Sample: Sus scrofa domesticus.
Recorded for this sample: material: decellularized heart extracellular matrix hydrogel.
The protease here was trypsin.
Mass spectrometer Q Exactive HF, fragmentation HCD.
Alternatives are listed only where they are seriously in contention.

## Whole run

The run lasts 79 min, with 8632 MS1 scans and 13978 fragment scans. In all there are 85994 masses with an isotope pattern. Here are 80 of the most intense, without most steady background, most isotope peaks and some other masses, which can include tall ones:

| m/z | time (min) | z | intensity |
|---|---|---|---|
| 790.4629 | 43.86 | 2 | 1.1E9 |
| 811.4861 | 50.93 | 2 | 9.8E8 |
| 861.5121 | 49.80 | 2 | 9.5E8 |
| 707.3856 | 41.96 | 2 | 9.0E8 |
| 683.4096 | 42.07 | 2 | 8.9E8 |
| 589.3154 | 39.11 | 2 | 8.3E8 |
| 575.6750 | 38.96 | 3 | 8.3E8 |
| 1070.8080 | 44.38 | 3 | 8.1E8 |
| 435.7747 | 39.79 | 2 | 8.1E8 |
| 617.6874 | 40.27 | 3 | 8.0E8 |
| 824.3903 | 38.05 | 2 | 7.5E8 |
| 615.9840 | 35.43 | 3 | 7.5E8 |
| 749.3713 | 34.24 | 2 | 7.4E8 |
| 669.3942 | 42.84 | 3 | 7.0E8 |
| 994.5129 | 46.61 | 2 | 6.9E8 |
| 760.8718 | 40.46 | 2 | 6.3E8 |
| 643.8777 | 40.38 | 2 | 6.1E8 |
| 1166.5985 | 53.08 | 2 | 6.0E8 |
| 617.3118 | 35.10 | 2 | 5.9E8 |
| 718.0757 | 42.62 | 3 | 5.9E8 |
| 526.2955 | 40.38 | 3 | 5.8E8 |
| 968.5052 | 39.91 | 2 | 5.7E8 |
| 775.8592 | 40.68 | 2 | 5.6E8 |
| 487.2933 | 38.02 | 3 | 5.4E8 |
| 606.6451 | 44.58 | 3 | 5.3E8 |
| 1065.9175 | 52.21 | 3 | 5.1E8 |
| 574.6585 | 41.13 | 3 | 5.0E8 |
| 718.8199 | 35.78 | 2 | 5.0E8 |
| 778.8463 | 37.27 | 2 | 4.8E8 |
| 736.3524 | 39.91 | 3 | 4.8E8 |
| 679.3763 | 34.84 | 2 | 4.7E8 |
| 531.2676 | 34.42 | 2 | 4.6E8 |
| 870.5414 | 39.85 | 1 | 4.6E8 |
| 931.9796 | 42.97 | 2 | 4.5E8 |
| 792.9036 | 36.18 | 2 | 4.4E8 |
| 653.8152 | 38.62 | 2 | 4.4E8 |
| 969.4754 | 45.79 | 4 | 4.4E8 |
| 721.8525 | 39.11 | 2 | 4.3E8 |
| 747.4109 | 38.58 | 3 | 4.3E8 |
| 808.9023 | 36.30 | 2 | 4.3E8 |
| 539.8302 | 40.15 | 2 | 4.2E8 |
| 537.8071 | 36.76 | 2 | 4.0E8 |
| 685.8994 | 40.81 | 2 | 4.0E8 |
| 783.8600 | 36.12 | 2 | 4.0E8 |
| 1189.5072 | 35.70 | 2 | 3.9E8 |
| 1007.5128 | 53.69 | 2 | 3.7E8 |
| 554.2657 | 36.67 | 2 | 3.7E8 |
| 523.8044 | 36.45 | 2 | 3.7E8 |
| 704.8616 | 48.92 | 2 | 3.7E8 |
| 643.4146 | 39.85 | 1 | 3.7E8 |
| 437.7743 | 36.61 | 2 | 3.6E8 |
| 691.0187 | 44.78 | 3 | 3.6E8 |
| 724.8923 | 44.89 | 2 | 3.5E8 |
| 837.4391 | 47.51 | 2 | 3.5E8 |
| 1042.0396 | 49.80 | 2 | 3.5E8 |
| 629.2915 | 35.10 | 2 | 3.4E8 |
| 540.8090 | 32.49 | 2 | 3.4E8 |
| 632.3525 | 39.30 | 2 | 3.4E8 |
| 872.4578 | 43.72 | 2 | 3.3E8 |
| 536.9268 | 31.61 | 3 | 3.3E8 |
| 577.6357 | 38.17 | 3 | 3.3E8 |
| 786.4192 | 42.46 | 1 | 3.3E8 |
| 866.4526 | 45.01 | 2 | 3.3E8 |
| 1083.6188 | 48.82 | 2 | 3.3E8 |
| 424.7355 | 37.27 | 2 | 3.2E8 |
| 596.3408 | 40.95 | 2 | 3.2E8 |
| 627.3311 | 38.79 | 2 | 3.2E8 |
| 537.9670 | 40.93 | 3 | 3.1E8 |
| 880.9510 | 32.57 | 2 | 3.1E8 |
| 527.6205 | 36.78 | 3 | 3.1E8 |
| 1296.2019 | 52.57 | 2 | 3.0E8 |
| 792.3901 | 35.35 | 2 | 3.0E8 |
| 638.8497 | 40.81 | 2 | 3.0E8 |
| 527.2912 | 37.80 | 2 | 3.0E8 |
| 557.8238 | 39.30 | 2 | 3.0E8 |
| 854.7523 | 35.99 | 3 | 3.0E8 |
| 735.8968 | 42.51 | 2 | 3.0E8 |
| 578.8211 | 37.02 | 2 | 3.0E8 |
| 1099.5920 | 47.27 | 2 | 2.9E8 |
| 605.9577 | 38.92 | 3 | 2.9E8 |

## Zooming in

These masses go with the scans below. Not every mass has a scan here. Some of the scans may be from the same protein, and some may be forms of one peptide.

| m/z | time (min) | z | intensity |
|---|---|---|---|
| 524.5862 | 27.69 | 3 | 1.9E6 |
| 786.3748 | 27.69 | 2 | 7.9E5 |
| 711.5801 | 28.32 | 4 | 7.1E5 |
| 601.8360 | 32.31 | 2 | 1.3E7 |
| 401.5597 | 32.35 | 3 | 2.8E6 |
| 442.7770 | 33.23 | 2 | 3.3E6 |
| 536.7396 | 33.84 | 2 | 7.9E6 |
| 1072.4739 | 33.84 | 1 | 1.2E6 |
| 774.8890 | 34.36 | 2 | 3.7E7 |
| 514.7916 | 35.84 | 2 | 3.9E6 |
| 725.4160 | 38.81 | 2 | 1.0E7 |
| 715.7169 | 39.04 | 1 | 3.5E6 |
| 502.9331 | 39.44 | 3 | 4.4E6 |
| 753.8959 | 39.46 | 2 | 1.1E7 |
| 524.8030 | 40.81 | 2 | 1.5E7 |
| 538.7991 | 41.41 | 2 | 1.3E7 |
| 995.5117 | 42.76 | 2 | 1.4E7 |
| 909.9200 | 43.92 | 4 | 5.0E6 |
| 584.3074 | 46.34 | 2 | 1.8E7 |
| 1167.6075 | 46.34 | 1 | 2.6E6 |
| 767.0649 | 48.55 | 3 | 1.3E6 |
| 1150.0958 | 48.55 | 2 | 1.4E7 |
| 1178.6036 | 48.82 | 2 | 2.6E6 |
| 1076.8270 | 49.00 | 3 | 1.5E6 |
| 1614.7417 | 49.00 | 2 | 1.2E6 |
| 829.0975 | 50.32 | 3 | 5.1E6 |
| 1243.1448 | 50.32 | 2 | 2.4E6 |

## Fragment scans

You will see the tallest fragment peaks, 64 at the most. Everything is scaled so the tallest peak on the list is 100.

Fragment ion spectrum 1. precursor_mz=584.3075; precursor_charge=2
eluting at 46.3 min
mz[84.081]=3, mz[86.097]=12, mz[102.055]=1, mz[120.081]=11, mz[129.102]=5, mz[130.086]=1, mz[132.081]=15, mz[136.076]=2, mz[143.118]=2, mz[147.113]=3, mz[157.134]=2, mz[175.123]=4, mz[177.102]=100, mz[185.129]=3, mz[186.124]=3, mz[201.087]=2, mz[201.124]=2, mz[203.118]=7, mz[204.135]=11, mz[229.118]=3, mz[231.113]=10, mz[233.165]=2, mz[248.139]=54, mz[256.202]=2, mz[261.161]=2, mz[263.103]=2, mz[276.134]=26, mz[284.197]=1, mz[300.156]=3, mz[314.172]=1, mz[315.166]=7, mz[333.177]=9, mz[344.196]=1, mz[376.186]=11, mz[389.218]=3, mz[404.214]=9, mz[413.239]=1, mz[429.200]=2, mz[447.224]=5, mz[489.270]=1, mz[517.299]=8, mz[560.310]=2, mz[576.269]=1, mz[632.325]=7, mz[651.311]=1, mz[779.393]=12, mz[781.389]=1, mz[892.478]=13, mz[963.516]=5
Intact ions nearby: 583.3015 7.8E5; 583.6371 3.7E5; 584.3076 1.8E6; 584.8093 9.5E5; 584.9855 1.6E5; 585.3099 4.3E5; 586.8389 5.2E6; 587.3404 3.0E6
Labelled peaks:
84.081,K-NH3 immonium
86.097,L/I immonium
102.055,E immonium
120.081,F immonium
129.102,y(1)-H2O
130.086,y(1)-NH3
147.113,y(1)
157.134,internal-AL-CO
177.102,a(1)
185.129,internal-AL
186.124,y(2)-H2O
201.087,internal-AE
201.124,internal-DL-CO
204.135,y(2)
229.118,internal-DL
233.165,internal-LF-CO
248.139,a(2)
261.161,internal-LF
263.103,internal-FD
276.134,b(2)
300.156,internal-DLA
314.172,internal-LAE
315.166,y(3)-H2O
333.177,y(3)
376.186,internal-LFD
389.218,b(3)
404.214,y(4)
429.200,internal-DLAE
447.224,internal-ALFD
489.270,internal-LFDL
517.299,y(5)
632.325,y(6)
651.311,b(5)
779.393,y(7)
892.478,y(8)
963.516,y(9)
First choice: [Carbamidomethyl]-FALFDLAEGK, 85%
Protein: Myomesin-1 (MYOM1, A0A480KXA1)

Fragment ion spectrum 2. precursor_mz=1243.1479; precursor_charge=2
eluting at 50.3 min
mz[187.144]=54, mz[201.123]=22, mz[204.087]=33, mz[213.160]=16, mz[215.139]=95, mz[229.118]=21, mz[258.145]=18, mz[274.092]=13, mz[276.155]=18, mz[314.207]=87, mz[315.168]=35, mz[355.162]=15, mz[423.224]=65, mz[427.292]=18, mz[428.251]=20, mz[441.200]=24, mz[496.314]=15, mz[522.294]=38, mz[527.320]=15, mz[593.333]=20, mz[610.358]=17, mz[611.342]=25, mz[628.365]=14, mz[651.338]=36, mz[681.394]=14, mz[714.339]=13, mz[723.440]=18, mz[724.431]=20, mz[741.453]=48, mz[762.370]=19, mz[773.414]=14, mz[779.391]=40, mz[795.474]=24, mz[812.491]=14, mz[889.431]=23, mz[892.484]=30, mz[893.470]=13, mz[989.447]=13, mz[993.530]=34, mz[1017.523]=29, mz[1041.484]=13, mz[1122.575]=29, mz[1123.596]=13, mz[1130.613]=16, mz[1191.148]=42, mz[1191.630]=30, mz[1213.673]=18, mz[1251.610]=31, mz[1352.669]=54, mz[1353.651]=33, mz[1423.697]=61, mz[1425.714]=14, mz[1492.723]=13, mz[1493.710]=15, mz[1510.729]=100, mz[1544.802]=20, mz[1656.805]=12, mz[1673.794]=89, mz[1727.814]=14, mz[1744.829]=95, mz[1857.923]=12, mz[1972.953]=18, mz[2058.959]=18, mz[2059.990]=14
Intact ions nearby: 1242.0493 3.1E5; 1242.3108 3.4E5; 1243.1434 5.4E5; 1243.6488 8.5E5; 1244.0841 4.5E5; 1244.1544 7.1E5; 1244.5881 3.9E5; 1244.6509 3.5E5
Labelled peaks:
187.144,a(2)
201.123,internal-LS
213.160,internal-LV
215.139,b(2)
229.118,internal-EV
258.145,y(2)-H2O
276.155,y(2)
314.207,b(3)
315.168,internal-LSN
423.224,y(3)
427.292,b(4)
428.251,internal-LSNL
496.314,b(5)-H2O
522.294,y(4)
610.358,b(6)-H2O
611.342,b(6)-NH3
628.365,b(6)
651.338,y(5)
723.440,b(7)-H2O
724.431,b(7)-NH3
741.453,b(7)
762.370,y(6)-NH3
779.391,y(6)
795.474,b(8)-NH3
812.491,b(8)
892.484,y(7)
993.530,y(8)
1122.575,y(9)
1251.610,y(10)
1352.669,y(11)
1423.697,y(12)
1492.723,y(13)-H2O
1493.710,y(13)-NH3
1510.729,y(13)
1673.794,y(14)
1727.814,y(15)-NH3
1744.829,y(15)
1857.923,y(16)
First choice: TLVLSNLAYSATEETLQEVFEK, 90%
Protein: Nucleolin (A0A480E602)

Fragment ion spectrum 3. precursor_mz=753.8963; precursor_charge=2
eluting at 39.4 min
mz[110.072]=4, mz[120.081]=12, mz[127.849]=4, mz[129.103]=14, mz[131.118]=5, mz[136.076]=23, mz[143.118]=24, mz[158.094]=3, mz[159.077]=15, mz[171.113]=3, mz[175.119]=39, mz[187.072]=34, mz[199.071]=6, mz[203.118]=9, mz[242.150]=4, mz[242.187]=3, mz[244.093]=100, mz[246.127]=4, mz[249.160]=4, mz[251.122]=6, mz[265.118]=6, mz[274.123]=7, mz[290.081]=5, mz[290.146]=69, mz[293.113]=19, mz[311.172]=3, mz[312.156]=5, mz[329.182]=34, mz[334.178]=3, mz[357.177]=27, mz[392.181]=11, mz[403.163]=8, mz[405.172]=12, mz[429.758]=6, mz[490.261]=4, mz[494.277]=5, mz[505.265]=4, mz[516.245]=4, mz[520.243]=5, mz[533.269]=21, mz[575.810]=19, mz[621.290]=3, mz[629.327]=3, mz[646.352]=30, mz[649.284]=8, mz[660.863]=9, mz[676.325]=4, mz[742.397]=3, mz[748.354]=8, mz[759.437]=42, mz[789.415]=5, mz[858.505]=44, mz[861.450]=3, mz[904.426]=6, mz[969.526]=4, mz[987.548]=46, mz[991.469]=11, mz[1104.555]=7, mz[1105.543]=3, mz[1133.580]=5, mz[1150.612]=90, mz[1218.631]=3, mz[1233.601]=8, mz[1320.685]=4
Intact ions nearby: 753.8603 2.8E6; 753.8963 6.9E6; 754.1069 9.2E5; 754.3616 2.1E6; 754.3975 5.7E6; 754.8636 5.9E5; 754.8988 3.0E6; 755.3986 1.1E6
Labelled peaks:
136.076,Y immonium
143.118,internal-GI-CO
158.094,y(1)-NH3
159.077,a(2)
171.113,internal-GI
175.119,y(1)
187.072,b(2)
242.150,internal-AGI
242.187,internal-LK
244.093,b(3)
265.118,internal-YE-CO
290.146,y(2)
293.113,internal-YE
329.182,a(4)
334.178,internal-GIY
357.177,b(4)
392.181,internal-YEV
405.172,y(3)
429.758,y(7)^2
494.277,y(8)^2
505.265,internal-IYEV
516.245,y(4)-NH3
520.243,b(5)
533.269,y(4)
575.810,y(9)^2
621.290,a(6)
629.327,y(5)-NH3
646.352,y(5)
649.284,b(6)
660.863,y(11)^2
748.354,b(7)
759.437,y(6)
858.505,y(7)
987.548,y(8)
1133.580,y(9)-NH3
1150.612,y(9)
First choice: DAGIYEVILKDDR, 99%
Protein: Myomesin-1 (MYOM1, A0A480KXA1)

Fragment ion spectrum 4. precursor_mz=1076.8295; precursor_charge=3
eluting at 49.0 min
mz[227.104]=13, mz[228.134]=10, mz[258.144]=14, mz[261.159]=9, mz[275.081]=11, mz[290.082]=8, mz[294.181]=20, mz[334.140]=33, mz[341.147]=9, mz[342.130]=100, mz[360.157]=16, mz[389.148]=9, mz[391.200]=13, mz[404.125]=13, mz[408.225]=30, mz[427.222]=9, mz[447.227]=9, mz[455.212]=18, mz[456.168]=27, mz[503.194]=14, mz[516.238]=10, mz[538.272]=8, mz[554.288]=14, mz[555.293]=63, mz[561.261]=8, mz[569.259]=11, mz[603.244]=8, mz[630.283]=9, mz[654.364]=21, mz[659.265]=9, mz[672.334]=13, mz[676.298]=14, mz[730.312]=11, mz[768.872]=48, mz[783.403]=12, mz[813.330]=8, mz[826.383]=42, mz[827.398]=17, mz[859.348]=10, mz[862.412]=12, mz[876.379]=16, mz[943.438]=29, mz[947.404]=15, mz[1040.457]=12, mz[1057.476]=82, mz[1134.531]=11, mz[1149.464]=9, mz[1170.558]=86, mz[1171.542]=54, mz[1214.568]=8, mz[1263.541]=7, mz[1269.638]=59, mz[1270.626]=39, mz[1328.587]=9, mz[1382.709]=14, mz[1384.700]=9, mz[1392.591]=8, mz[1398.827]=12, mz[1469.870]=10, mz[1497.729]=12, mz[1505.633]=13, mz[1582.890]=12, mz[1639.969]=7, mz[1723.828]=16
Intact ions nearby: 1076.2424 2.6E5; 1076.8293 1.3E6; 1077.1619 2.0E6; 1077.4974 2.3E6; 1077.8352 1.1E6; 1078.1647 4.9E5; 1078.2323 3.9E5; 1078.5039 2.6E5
Labelled peaks:
227.104,internal-PE
228.134,internal-IN
261.159,internal-FI
275.081,internal-NC[Carbamidomethyl]
290.082,internal-C[Carbamidomethyl]E
294.181,y(2)
334.140,b(3)
341.147,internal-ENP
342.130,internal-PED
389.148,internal-C[Carbamidomethyl]EV
391.200,y(3)-NH3
404.125,internal-NC[Carbamidomethyl]E
408.225,y(3)
447.227,b(4)
455.212,internal-PEDI
503.194,internal-NC[Carbamidomethyl]EV
538.272,y(4)-NH3
555.293,y(4)
561.261,b(5)
654.364,y(5)
659.265,b(6)-NH3
676.298,b(6)
730.312,b(7)-NH3
783.403,y(6)
859.348,b(8)-NH3
862.412,y(14)^2
876.379,b(8)
943.438,y(7)
947.404,b(9)
1040.457,y(8)-NH3
1057.476,y(8)
1149.464,b(11)
1170.558,y(9)
1269.638,y(10)
1382.709,y(11)
1497.729,y(12)
1505.633,b(14)
1723.828,y(14)
First choice: ADFINDAEASDLENPEDIVINC[Carbamidomethyl]EVFNFK, 99%
Protein: Histidine-rich glycoprotein (HRG, A0A481B9A6)

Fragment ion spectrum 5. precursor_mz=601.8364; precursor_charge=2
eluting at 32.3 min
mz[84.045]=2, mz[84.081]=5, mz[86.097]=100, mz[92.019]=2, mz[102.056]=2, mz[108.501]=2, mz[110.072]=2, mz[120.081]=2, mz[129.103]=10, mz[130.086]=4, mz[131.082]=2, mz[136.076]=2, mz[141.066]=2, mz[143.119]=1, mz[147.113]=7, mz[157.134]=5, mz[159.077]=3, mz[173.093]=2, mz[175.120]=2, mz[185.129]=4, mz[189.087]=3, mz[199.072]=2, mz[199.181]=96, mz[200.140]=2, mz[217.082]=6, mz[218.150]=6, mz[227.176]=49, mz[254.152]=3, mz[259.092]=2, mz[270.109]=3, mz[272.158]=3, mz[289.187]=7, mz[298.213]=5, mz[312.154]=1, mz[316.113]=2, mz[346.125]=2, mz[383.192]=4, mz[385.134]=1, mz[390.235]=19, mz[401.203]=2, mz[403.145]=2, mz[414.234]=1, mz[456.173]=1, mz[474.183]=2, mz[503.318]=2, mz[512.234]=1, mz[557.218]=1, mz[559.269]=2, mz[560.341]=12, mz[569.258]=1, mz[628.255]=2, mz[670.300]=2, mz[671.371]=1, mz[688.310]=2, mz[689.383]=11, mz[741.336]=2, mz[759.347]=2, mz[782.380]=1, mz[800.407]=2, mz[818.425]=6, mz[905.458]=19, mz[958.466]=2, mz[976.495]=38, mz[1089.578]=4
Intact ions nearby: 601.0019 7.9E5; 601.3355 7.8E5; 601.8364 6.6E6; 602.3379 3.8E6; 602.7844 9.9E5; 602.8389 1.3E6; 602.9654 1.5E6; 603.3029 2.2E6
Labelled peaks:
84.045,E-H2O immonium
84.081,K-NH3 immonium
86.097,L/I immonium
102.056,E immonium
129.103,y(1)-H2O
130.086,y(1)-NH3
131.082,internal-AS-CO
141.066,internal-AS-H2O
147.113,y(1)
157.134,internal-LA-CO
159.077,internal-AS
173.093,internal-TA
185.129,internal-LA
189.087,internal-SE-CO
199.072,internal-SE-H2O
199.181,a(2)
200.140,y(2)-H2O
217.082,internal-SE
218.150,y(2)
227.176,b(2)
259.092,internal-EE
272.158,y(3)-NH3
289.187,y(3)
298.213,b(3)
316.113,internal-EEG
346.125,internal-SEE
390.235,y(4)
401.203,y(8)-NH3^2
403.145,internal-SEEG
503.318,y(5)
560.341,y(6)
671.371,y(7)-H2O
689.383,y(7)
818.425,y(8)
905.458,y(9)
976.495,y(10)
1089.578,y(11)
First choice: LLASEEGITAAK, 99%
Protein: Myomesin-1 (MYOM1, A0A480KXA1)

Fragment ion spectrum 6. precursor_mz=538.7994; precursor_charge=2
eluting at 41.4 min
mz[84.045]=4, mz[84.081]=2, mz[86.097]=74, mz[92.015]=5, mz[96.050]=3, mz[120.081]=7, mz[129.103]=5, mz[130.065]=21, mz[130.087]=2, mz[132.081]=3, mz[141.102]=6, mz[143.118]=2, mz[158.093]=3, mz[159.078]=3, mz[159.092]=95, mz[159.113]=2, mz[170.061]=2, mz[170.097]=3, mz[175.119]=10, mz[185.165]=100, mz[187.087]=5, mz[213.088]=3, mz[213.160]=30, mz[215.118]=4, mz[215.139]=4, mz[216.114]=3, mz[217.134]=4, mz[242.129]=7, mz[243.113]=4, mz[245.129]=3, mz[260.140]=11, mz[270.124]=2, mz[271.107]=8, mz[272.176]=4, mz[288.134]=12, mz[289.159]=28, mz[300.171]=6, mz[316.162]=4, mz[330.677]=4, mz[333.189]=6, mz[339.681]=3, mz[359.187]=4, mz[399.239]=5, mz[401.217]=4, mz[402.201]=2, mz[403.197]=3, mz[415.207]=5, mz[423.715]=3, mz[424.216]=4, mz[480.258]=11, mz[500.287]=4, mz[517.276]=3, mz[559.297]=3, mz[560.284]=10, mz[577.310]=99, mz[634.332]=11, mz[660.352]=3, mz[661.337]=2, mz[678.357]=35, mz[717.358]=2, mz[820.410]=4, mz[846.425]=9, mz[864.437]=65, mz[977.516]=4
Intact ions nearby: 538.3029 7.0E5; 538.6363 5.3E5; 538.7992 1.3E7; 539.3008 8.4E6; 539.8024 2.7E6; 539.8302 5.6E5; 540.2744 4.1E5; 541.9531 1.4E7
Labelled peaks:
86.097,L/I immonium
120.081,F immonium
158.093,y(1)-NH3
159.078,internal-GT
159.092,W immonium
175.119,y(1)
185.165,a(2)
213.160,b(2)
217.134,internal-PF-CO
245.129,internal-PF
260.140,internal-WT-CO
270.124,internal-WT-H2O
272.176,internal-LW-CO
288.134,internal-WT
289.159,y(5)^2
300.171,internal-LW
316.162,y(3)-NH3
330.677,y(6)-H2O^2
333.189,y(3)
339.681,y(6)^2
399.239,b(3)
401.217,internal-LWT
403.197,internal-TPFG
423.715,y(7)-H2O^2
480.258,y(4)
500.287,b(4)
559.297,y(5)-H2O
560.284,y(5)-NH3
577.310,y(5)
660.352,y(6)-H2O
661.337,y(6)-NH3
678.357,y(6)
846.425,y(7)-H2O
864.437,y(7)
977.516,y(8)
First choice: VLWTPFGTR, 99%
Protein: Sushi domain-containing protein (CD55, A0A8D1VVP0)

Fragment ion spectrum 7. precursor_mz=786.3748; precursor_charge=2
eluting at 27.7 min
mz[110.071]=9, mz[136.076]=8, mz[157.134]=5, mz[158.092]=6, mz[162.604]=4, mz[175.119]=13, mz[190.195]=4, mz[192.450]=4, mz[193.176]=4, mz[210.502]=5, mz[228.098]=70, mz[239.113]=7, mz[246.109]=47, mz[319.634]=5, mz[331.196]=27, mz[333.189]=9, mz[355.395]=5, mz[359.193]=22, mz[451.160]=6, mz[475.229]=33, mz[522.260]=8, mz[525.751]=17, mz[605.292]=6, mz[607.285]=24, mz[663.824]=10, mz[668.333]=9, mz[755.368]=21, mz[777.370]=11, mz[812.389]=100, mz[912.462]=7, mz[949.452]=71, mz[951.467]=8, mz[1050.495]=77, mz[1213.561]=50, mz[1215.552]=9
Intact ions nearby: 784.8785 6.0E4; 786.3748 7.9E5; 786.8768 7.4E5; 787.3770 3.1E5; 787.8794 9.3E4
Labelled peaks:
110.071,H immonium
136.076,Y immonium
158.092,y(1)-NH3
175.119,y(1)
228.098,b(3)-H2O
239.113,internal-TH
246.109,b(3)
331.196,a(4)
333.189,y(3)
359.193,b(4)
475.229,y(9)^2
522.260,b(5)
525.751,y(10)^2
605.292,b(6)-H2O
607.285,y(11)^2
663.824,y(12)^2
668.333,y(6)
755.368,y(7)
777.370,p-H2O^2
812.389,y(8)
949.452,y(9)
1050.495,y(10)
1213.561,y(11)
First choice: SSAIYTHGSTAYSAR, 99%
Protein: Myomesin-1 (MYOM1, A0A480KXA1)

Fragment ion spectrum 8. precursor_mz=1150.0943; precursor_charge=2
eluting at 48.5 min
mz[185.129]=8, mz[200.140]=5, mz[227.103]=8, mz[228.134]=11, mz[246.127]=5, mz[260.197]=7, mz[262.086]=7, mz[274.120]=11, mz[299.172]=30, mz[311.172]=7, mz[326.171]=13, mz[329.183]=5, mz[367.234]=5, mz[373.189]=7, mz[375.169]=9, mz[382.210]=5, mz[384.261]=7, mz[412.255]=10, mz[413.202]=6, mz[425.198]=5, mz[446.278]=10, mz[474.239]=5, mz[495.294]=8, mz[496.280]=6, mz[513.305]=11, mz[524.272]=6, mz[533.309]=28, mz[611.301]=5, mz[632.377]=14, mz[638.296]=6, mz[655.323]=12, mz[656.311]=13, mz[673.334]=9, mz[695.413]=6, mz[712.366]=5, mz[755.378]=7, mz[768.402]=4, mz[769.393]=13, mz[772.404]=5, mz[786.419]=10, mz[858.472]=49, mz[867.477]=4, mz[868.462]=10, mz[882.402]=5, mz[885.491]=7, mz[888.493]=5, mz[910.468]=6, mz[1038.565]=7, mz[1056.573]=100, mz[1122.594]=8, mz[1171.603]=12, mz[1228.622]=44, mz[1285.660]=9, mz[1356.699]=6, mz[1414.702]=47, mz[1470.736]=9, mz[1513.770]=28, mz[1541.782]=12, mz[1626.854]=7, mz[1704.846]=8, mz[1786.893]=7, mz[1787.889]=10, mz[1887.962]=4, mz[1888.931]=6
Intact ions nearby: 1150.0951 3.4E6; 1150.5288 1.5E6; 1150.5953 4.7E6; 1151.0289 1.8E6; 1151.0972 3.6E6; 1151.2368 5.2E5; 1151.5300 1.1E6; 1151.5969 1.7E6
Labelled peaks:
185.129,b(2)
200.140,internal-LN-CO
227.103,internal-PE
228.134,internal-LN
246.127,internal-C[Carbamidomethyl]I-CO
260.197,y(2)
262.086,internal-TC[Carbamidomethyl]
274.120,internal-C[Carbamidomethyl]I
299.172,b(3)
311.172,internal-NLT-H2O
326.171,internal-PEV
329.183,internal-NLT
373.189,internal-C[Carbamidomethyl]IV
375.169,internal-LTC[Carbamidomethyl]
384.261,a(4)
412.255,b(4)
413.202,internal-PEVS
446.278,y(3)
474.239,internal-TC[Carbamidomethyl]IV
495.294,b(5)-H2O
496.280,b(5)-NH3
513.305,b(5)
524.272,internal-PTPEV
533.309,y(4)
611.301,internal-PTPEVS
632.377,y(5)
655.323,b(6)-H2O
656.311,b(6)-NH3
673.334,b(6)
712.366,internal-PEVSWL
768.402,b(7)-H2O
769.393,b(7)-NH3
786.419,b(7)
858.472,y(7)
867.477,b(8)-H2O
868.462,b(8)-NH3
885.491,b(8)
1038.565,y(9)-H2O
1056.573,y(9)
1171.603,y(10)
1228.622,y(11)
1414.702,y(12)
1513.770,y(13)
1626.854,y(14)
1786.893,y(15)
1787.889,y(15)+i
First choice: ALNLTC[Carbamidomethyl]IVWGDPTPEVSWLK, 99%
Protein: Myomesin-1 (MYOM1, A0A480KXA1)
Further peaks fit a co-eluting peptide: GTC[Carbamidomethyl]NYYANAYSFWLATIER, 2+, precursor 1150.53. Ions: y(7) 888.493, y(9) 1122.594, y(10) 1285.660, y(11) 1356.699, y(12) 1470.736, y(13) 1541.782, y(14) 1704.846

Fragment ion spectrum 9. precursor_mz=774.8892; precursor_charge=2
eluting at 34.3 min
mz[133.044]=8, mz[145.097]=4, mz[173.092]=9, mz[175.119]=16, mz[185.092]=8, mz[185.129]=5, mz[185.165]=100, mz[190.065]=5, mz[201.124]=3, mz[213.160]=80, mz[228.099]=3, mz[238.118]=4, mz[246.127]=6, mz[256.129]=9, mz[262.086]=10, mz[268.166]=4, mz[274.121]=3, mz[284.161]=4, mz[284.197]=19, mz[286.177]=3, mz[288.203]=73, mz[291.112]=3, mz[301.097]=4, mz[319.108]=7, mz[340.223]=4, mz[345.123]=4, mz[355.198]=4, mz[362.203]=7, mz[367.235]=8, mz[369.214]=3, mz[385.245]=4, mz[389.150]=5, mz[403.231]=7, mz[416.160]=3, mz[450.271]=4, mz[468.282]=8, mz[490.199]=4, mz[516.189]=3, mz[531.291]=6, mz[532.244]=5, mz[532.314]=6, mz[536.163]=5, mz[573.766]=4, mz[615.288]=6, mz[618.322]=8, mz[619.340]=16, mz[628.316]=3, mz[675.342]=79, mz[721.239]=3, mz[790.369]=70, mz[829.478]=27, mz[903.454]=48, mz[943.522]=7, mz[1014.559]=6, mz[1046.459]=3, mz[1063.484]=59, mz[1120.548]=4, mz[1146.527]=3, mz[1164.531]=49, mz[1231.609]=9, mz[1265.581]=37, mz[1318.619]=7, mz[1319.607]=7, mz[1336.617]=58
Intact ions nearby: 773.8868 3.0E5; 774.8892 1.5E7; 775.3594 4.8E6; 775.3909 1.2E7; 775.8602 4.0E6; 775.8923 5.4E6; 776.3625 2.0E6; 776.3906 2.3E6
Labelled peaks:
133.044,C(cam) immonium
145.097,internal-AT-CO
173.092,internal-AT
175.119,y(1)
185.129,internal-IA
185.165,a(2)
213.160,b(2)
246.127,internal-C[Carbamidomethyl]L-CO
262.086,internal-TC[Carbamidomethyl]
268.166,internal-IAT-H2O
274.121,internal-C[Carbamidomethyl]L
284.197,b(3)
286.177,internal-IAT
288.203,y(2)
367.235,b(4)-H2O
385.245,b(4)
389.150,internal-C[Carbamidomethyl]LD
403.231,y(3)
468.282,b(5)-H2O
490.199,internal-TC[Carbamidomethyl]LD
531.291,y(4)
532.244,y(9)^2
573.766,y(10)-H2O^2
618.322,y(5)
628.316,b(6)-H2O
675.342,y(6)
790.369,y(7)
903.454,y(8)
1046.459,y(9)-NH3
1063.484,y(9)
1164.531,y(10)
1265.581,y(11)
1336.617,y(12)
First choice: VIATTC[Carbamidomethyl]LDGSQDLR, 99%
Protein: Histidine-rich glycoprotein (HRG, A0A481B9A6)

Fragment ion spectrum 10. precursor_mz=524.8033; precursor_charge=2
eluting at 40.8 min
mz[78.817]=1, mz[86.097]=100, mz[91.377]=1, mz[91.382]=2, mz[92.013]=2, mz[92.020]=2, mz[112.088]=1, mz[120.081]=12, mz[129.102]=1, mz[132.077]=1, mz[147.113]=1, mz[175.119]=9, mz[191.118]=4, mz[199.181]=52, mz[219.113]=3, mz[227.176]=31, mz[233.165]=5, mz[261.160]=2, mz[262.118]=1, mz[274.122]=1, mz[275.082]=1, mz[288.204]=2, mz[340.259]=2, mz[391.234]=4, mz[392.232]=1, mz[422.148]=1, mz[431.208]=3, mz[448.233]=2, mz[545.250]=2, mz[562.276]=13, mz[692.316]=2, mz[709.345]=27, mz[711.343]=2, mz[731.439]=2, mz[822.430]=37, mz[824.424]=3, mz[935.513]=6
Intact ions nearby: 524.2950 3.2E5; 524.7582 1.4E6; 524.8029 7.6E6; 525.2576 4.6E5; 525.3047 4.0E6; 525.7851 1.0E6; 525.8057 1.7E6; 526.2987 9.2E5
Labelled peaks:
86.097,L/I immonium
112.088,R-NH3 immonium
120.081,F immonium
175.119,y(1)
199.181,a(2)
227.176,b(2)
233.165,internal-LF-CO
261.160,internal-LF
262.118,internal-FN
274.122,internal-C[Carbamidomethyl]L
275.082,internal-NC[Carbamidomethyl]
288.204,y(2)
340.259,b(3)
422.148,internal-FNC[Carbamidomethyl]
431.208,y(3)-NH3
448.233,y(3)
545.250,y(4)-NH3
562.276,y(4)
692.316,y(5)-NH3
709.345,y(5)
822.430,y(6)
935.513,y(7)
First choice: ILLFNC[Carbamidomethyl]LR, 99%
Protein: Sushi domain-containing protein (CD55, A0A8D1VVP0)

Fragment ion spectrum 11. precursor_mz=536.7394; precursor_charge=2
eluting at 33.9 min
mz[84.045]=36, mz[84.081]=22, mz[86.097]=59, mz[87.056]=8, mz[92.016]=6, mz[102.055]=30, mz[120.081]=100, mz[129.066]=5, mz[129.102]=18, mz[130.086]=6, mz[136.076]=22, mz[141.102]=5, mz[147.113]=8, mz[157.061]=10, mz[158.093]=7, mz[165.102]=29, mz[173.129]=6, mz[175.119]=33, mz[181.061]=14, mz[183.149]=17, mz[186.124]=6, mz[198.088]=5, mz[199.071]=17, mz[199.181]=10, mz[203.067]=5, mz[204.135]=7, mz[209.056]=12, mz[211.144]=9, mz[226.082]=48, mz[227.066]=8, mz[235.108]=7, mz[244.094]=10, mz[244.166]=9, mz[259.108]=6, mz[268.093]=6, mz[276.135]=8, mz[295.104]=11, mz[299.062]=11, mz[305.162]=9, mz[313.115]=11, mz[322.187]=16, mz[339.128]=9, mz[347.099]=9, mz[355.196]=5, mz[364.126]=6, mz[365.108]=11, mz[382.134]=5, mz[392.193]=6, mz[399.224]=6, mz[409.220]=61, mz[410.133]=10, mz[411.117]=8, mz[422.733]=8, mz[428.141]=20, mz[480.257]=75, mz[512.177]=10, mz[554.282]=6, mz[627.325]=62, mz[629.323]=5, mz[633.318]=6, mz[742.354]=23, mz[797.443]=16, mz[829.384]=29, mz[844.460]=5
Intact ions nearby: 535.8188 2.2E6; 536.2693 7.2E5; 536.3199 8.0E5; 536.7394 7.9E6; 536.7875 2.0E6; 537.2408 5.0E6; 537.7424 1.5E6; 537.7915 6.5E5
Labelled peaks:
84.045,E-H2O immonium
87.056,N immonium
102.055,a(1)
120.081,F immonium
158.093,y(1)-NH3
175.119,y(1)
203.067,internal-SD
226.082,b(2)-H2O
227.066,b(2)-NH3
235.108,internal-SF
244.094,b(2)
305.162,y(2)-NH3
313.115,b(3)-H2O
322.187,y(2)
392.193,y(3)-NH3
409.220,y(3)
428.141,b(4)-H2O
480.257,y(4)
627.325,y(5)
742.354,y(6)
829.384,y(7)
First choice: ENSDFASFR, 99%
Protein: Histidine-rich glycoprotein (HRG, A0A481B9A6)

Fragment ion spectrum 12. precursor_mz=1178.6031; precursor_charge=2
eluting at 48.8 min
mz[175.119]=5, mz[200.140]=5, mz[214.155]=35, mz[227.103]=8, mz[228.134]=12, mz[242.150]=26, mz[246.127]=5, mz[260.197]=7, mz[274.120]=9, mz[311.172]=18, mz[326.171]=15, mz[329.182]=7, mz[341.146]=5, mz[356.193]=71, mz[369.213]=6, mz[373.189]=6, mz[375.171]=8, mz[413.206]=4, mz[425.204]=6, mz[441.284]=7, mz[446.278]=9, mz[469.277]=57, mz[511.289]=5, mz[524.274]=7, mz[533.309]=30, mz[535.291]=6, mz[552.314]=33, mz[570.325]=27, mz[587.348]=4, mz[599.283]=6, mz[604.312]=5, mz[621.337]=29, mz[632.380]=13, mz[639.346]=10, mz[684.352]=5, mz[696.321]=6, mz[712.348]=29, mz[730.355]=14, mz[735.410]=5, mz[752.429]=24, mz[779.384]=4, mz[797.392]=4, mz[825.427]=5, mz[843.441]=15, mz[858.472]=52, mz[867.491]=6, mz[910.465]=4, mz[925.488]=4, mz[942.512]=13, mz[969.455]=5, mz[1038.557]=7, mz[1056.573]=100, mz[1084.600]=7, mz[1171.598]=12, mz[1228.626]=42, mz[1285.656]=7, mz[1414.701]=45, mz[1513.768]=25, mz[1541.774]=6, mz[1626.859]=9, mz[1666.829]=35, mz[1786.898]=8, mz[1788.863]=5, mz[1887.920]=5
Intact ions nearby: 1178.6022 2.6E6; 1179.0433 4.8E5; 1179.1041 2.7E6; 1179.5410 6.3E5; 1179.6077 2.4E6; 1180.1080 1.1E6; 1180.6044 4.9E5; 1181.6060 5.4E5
Compared with scan 8, this peptide measures about 57.02 Da heavier. Shared peaks include scan 8's y(7), y(9), y(10), y(11), y(12), y(13), y(14) and y(15). Moved by the same mass: that scan's b(2) to 242.150, b(3) to 356.193, b(4) to 469.277, b(5) to 570.325, b(6) to 730.355.
Labelled peaks:
200.140,internal-LN-CO
214.155,a(2)
227.103,internal-PE
228.134,internal-LN
242.150,b(2)
246.127,internal-C[Carbamidomethyl]I-CO
260.197,y(2)
274.120,internal-C[Carbamidomethyl]I
311.172,internal-NLT-H2O
326.171,internal-PEV
329.182,internal-NLT
356.193,b(3)
373.189,internal-C[Carbamidomethyl]IV
375.171,internal-LTC[Carbamidomethyl]
413.206,internal-PEVS
425.204,internal-PTPE
441.284,a(4)
446.278,y(3)
469.277,b(4)
524.274,internal-PTPEV
533.309,y(4)
552.314,b(5)-H2O
570.325,b(5)
599.283,internal-PEVSW
632.380,y(5)
712.348,b(6)-H2O
730.355,b(6)
825.427,b(7)-H2O
843.441,b(7)
858.472,y(7)
925.488,b(8)-NH3
942.512,b(8)
1038.557,y(9)-H2O
1056.573,y(9)
1171.598,y(10)
1228.626,y(11)
1414.701,y(12)
1513.768,y(13)
1626.859,y(14)
1786.898,y(15)
1887.920,y(16)
First choice: [Carbamidomethyl]-ALNLTC[Carbamidomethyl]IVWGDPTPEVSWLK, 70%
Protein: Myomesin-1 (MYOM1, A0A480KXA1), if the peptide is right

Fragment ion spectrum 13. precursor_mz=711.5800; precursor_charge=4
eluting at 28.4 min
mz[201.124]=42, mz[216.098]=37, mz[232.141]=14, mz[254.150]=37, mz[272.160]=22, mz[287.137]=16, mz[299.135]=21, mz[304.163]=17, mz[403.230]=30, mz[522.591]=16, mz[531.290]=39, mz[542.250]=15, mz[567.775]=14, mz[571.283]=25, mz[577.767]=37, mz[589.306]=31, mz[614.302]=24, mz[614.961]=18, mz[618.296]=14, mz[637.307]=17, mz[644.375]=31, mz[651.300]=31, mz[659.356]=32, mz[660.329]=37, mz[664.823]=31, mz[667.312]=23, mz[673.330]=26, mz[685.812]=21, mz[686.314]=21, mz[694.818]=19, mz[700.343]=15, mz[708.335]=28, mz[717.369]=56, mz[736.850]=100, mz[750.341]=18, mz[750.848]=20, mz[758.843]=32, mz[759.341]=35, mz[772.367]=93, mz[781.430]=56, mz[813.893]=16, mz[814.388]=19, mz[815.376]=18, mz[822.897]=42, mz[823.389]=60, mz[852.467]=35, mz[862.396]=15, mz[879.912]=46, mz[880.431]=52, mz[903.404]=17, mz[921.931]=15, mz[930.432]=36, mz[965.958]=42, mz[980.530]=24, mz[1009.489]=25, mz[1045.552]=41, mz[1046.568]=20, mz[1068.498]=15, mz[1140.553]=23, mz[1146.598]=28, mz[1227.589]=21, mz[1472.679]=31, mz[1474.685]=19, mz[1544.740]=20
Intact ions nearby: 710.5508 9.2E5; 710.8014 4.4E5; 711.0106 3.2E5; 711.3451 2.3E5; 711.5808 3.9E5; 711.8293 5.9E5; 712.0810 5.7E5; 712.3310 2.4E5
Labelled peaks:
287.137,internal-SQA
299.135,b(4)-H2O
542.250,b(10)^2
577.767,b(11)^2
589.306,y(5)
651.300,b(12)^2
685.812,b(13)-H2O^2
686.314,b(13)-NH3^2
694.818,b(13)^2
700.343,y(6)-NH3
717.369,y(6)
750.341,b(14)-NH3^2
750.848,b(14)-NH3^2+i
758.843,b(14)^2
759.341,b(14)^2+i
880.431,y(7)
1068.498,y(9)
First choice: SSAAHRQESEAFSQASTTSYQQQASR, 90%
Protein: Myomesin-1 (MYOM1, A0A480KXA1)
Further peaks fit a co-eluting peptide: VTATNTAGSTSC[Carbamidomethyl]QAHLQVER, 3+, precursor 711.01. Ions: b(2) 201.124, b(3) 272.160, y(2) 304.163, y(3) 403.230, y(4) 531.290, y(5) 644.375, y(6) 781.430, y(7) 852.467, y(8) 980.530, y(10) 1227.589

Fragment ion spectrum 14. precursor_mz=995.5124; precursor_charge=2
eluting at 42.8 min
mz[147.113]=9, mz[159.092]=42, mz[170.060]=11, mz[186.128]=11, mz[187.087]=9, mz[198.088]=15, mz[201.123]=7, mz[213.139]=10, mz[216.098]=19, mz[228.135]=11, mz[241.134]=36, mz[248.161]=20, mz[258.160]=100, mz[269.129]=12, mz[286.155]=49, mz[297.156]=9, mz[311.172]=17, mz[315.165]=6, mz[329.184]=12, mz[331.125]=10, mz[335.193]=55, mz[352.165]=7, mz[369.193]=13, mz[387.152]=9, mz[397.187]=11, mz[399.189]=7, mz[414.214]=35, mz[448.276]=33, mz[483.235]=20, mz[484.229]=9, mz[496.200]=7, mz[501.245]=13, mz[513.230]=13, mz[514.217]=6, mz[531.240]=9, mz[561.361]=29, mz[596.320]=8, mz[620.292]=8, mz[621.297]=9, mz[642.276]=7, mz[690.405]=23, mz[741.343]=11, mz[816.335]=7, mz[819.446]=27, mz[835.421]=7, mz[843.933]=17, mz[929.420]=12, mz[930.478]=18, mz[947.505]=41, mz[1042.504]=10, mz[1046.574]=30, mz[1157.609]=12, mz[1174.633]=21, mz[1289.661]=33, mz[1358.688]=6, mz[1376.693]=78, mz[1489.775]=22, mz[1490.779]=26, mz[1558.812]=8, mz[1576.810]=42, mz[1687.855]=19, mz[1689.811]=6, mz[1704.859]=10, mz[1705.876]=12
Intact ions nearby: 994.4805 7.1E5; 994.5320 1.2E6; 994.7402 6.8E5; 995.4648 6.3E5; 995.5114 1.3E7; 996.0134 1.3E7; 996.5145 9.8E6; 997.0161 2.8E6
Labelled peaks:
147.113,y(1)
159.092,W immonium
198.088,internal-QS-H2O
201.123,internal-SL
216.098,internal-QS
228.135,internal-VQ
248.161,y(2)
258.160,a(2)
286.155,b(2)
297.156,internal-VQS-H2O
311.172,internal-QSL-H2O
315.165,internal-VQS
329.184,internal-QSL
331.125,internal-SDQ
335.193,y(3)
387.152,internal-QEE
397.187,b(3)-NH3
414.214,b(3)
448.276,y(4)
483.235,b(4)-H2O
501.245,b(4)
561.361,y(5)
596.320,b(5)-H2O
690.405,y(6)
819.446,y(7)
843.933,y(15)-H2O^2
930.478,y(8)-NH3
947.505,y(8)
1046.574,y(9)
1157.609,y(10)-NH3
1174.633,y(10)
1289.661,y(11)
1358.688,y(12)-H2O
1376.693,y(12)
1489.775,y(13)
1490.779,y(13)+i
1576.810,y(14)
1704.859,y(15)
1705.876,y(15)+i
First choice: WVQSLSDQVQEELLSTK, 99%
Protein: Apolipoprotein E (APOE, P18650)

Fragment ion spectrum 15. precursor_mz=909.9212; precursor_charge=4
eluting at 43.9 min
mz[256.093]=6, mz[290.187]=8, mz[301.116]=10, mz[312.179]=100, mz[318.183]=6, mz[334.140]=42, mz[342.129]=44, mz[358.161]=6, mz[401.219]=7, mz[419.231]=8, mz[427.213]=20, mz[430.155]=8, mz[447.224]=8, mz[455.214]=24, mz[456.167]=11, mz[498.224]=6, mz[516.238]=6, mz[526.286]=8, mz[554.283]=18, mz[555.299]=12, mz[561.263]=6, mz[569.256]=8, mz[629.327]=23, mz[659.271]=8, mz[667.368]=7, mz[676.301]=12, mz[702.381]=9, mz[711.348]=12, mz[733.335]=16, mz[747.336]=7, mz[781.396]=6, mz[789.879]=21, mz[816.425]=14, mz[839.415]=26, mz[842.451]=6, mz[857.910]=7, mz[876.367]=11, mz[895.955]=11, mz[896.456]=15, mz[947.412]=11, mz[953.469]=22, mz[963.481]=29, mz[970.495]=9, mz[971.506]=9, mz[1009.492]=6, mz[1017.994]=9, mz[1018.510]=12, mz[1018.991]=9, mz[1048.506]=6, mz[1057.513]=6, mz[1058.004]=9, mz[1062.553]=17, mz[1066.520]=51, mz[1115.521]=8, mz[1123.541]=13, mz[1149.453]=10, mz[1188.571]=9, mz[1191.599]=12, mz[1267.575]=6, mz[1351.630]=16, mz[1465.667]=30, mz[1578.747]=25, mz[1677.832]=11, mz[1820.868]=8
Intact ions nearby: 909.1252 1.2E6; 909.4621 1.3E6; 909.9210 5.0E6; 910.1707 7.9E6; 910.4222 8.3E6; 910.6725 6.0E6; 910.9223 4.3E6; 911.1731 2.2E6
Against scan 4, the neutral mass is about 408.19 Da heavier. The peaks in common include scan 4's b(3), b(4), b(5), b(6), b(8), b(9) and b(11). Moved by the same mass: that scan's y(2) to 702.381 (y(5) here), y(3) to 816.425 (y(6) here), y(4) to 963.481 (y(7) here), y(5) to 1062.553 (y(8) here), y(6) to 1191.599 (y(9) here).
Labelled peaks:
301.116,internal-NDA
312.179,y(2)
334.140,b(3)
342.129,internal-PED
358.161,internal-DLE
419.231,a(4)
427.213,y(3)
430.155,internal-NDAE
447.224,b(4)
455.214,internal-PEDI
554.283,internal-PEDIV
555.299,y(4)
561.263,b(5)
659.271,b(6)-NH3
667.368,internal-PEDIVI
676.301,b(6)
702.381,y(5)
711.348,y(17)^3
733.335,y(11)^2
747.336,b(7)
789.879,y(12)^2
816.425,y(6)
839.415,y(13)^2
876.367,b(8)
895.955,y(14)^2
896.456,y(14)^2+i
947.412,b(9)
953.469,y(15)^2
963.481,y(7)
1009.492,y(16)-NH3^2
1017.994,y(16)^2
1057.513,y(17)-H2O^2
1058.004,y(17)-NH3^2
1062.553,y(8)
1066.520,y(17)^2
1123.541,y(18)^2
1149.453,b(11)
1191.599,y(9)
1351.630,y(10)
1465.667,y(11)
1578.747,y(12)
1677.832,y(13)
First choice: ADFINDAEASDLENPEDIVINC[Carbamidomethyl]EVFNFKDHR, 99%
Protein: Histidine-rich glycoprotein (HRG, A0A481B9A6)

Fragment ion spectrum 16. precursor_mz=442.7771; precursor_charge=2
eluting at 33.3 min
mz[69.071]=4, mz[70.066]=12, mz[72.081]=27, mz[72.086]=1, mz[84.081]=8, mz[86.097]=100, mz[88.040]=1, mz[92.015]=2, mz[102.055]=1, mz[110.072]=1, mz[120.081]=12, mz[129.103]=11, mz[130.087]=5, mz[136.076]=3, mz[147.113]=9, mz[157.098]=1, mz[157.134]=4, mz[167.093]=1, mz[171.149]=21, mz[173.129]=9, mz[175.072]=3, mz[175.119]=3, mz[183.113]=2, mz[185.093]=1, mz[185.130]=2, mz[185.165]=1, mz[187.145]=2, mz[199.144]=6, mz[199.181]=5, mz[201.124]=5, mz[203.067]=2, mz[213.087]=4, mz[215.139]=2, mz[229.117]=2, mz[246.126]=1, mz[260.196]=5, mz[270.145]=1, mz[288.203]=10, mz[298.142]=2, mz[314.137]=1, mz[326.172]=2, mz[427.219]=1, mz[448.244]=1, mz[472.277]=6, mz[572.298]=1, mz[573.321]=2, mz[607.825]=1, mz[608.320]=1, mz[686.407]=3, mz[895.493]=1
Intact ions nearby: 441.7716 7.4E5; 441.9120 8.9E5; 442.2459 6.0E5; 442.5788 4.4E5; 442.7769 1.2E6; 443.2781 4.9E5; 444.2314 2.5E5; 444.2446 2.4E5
Labelled peaks:
70.066,P immonium
72.081,V immonium
84.081,K-NH3 immonium
86.097,L/I immonium
88.040,D immonium
129.103,y(1)-H2O
130.087,y(1)-NH3
147.113,y(1)
171.149,a(2)
185.093,internal-PD-CO
187.145,internal-IT-CO
199.144,b(2)
201.124,internal-DI-CO
213.087,internal-PD
215.139,internal-IT
229.117,internal-DI
260.196,y(2)
314.137,internal-TPD
326.172,internal-PDI
427.219,internal-ITPD
472.277,y(4)
573.321,y(5)
686.407,y(6)
First choice: VVITPDIK, 99%
Protein: Myomesin-1 (MYOM1, A0A480KXA1)

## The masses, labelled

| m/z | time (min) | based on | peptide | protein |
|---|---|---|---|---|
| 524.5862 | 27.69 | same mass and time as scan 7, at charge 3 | SSAIYTHGSTAYSAR | MYOM1 |
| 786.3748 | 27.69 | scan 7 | SSAIYTHGSTAYSAR | MYOM1 |
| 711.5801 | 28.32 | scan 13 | SSAAHRQESEAFSQASTTSYQQQASR | MYOM1 |
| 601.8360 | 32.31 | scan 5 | LLASEEGITAAK | MYOM1 |
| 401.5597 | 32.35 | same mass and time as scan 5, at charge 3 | LLASEEGITAAK | MYOM1 |
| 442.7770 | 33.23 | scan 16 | VVITPDIK | MYOM1 |
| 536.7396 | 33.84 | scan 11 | ENSDFASFR | HRG |
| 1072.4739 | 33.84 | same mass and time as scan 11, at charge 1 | ENSDFASFR | HRG |
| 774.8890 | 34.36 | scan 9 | VIATTC[Carbamidomethyl]LDGSQDLR | HRG |
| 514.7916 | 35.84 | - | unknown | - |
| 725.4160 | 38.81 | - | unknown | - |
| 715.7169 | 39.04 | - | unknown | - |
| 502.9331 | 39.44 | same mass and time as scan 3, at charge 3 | DAGIYEVILKDDR | MYOM1 |
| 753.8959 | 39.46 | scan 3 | DAGIYEVILKDDR | MYOM1 |
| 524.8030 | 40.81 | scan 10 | ILLFNC[Carbamidomethyl]LR | CD55 |
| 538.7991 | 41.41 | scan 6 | VLWTPFGTR | CD55 |
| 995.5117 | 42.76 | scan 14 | WVQSLSDQVQEELLSTK | APOE |
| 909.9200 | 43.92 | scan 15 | ADFINDAEASDLENPEDIVINC[Carbamidomethyl]EVFNFKDHR | HRG |
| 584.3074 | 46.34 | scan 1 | [Carbamidomethyl]-FALFDLAEGK | MYOM1 |
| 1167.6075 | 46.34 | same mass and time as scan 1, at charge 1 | [Carbamidomethyl]-FALFDLAEGK | MYOM1 |
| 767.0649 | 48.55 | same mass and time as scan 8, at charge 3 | ALNLTC[Carbamidomethyl]IVWGDPTPEVSWLK | MYOM1 |
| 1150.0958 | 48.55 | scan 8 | ALNLTC[Carbamidomethyl]IVWGDPTPEVSWLK | MYOM1 |
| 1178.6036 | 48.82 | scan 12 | [Carbamidomethyl]-ALNLTC[Carbamidomethyl]IVWGDPTPEVSWLK (uncertain) | MYOM1, if the peptide is right |
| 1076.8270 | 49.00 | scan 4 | ADFINDAEASDLENPEDIVINC[Carbamidomethyl]EVFNFK | HRG |
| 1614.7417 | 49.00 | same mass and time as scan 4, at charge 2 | ADFINDAEASDLENPEDIVINC[Carbamidomethyl]EVFNFK | HRG |
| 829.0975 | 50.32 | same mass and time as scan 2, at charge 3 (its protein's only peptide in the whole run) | TLVLSNLAYSATEETLQEVFEK | Nucleolin (A0A480E602) (rests on one peptide) |
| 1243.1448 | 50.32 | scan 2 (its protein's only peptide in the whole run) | TLVLSNLAYSATEETLQEVFEK | Nucleolin (A0A480E602) (rests on one peptide) |

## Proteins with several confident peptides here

- Scans 1, 3, 5, 7, 8, 13 and 16: 7 peptides of Myomesin-1 (MYOM1, A0A480KXA1). These scans cover residues 36-76, 175-186, 396-403, 665-674, 1390-1402 and 1557-1576 of its 1656 residues. Scan 12 may belong here too.
- Scans 4, 9, 11 and 15: 4 peptides of Histidine-rich glycoprotein (HRG, A0A481B9A6). These scans cover residues 110-123, 171-179 and 220-250 of its 553 residues.
- Scans 6 and 10: 2 peptides of Sushi domain-containing protein (CD55, A0A8D1VVP0). These scans cover residues 703-710 and 733-741 of its 746 residues.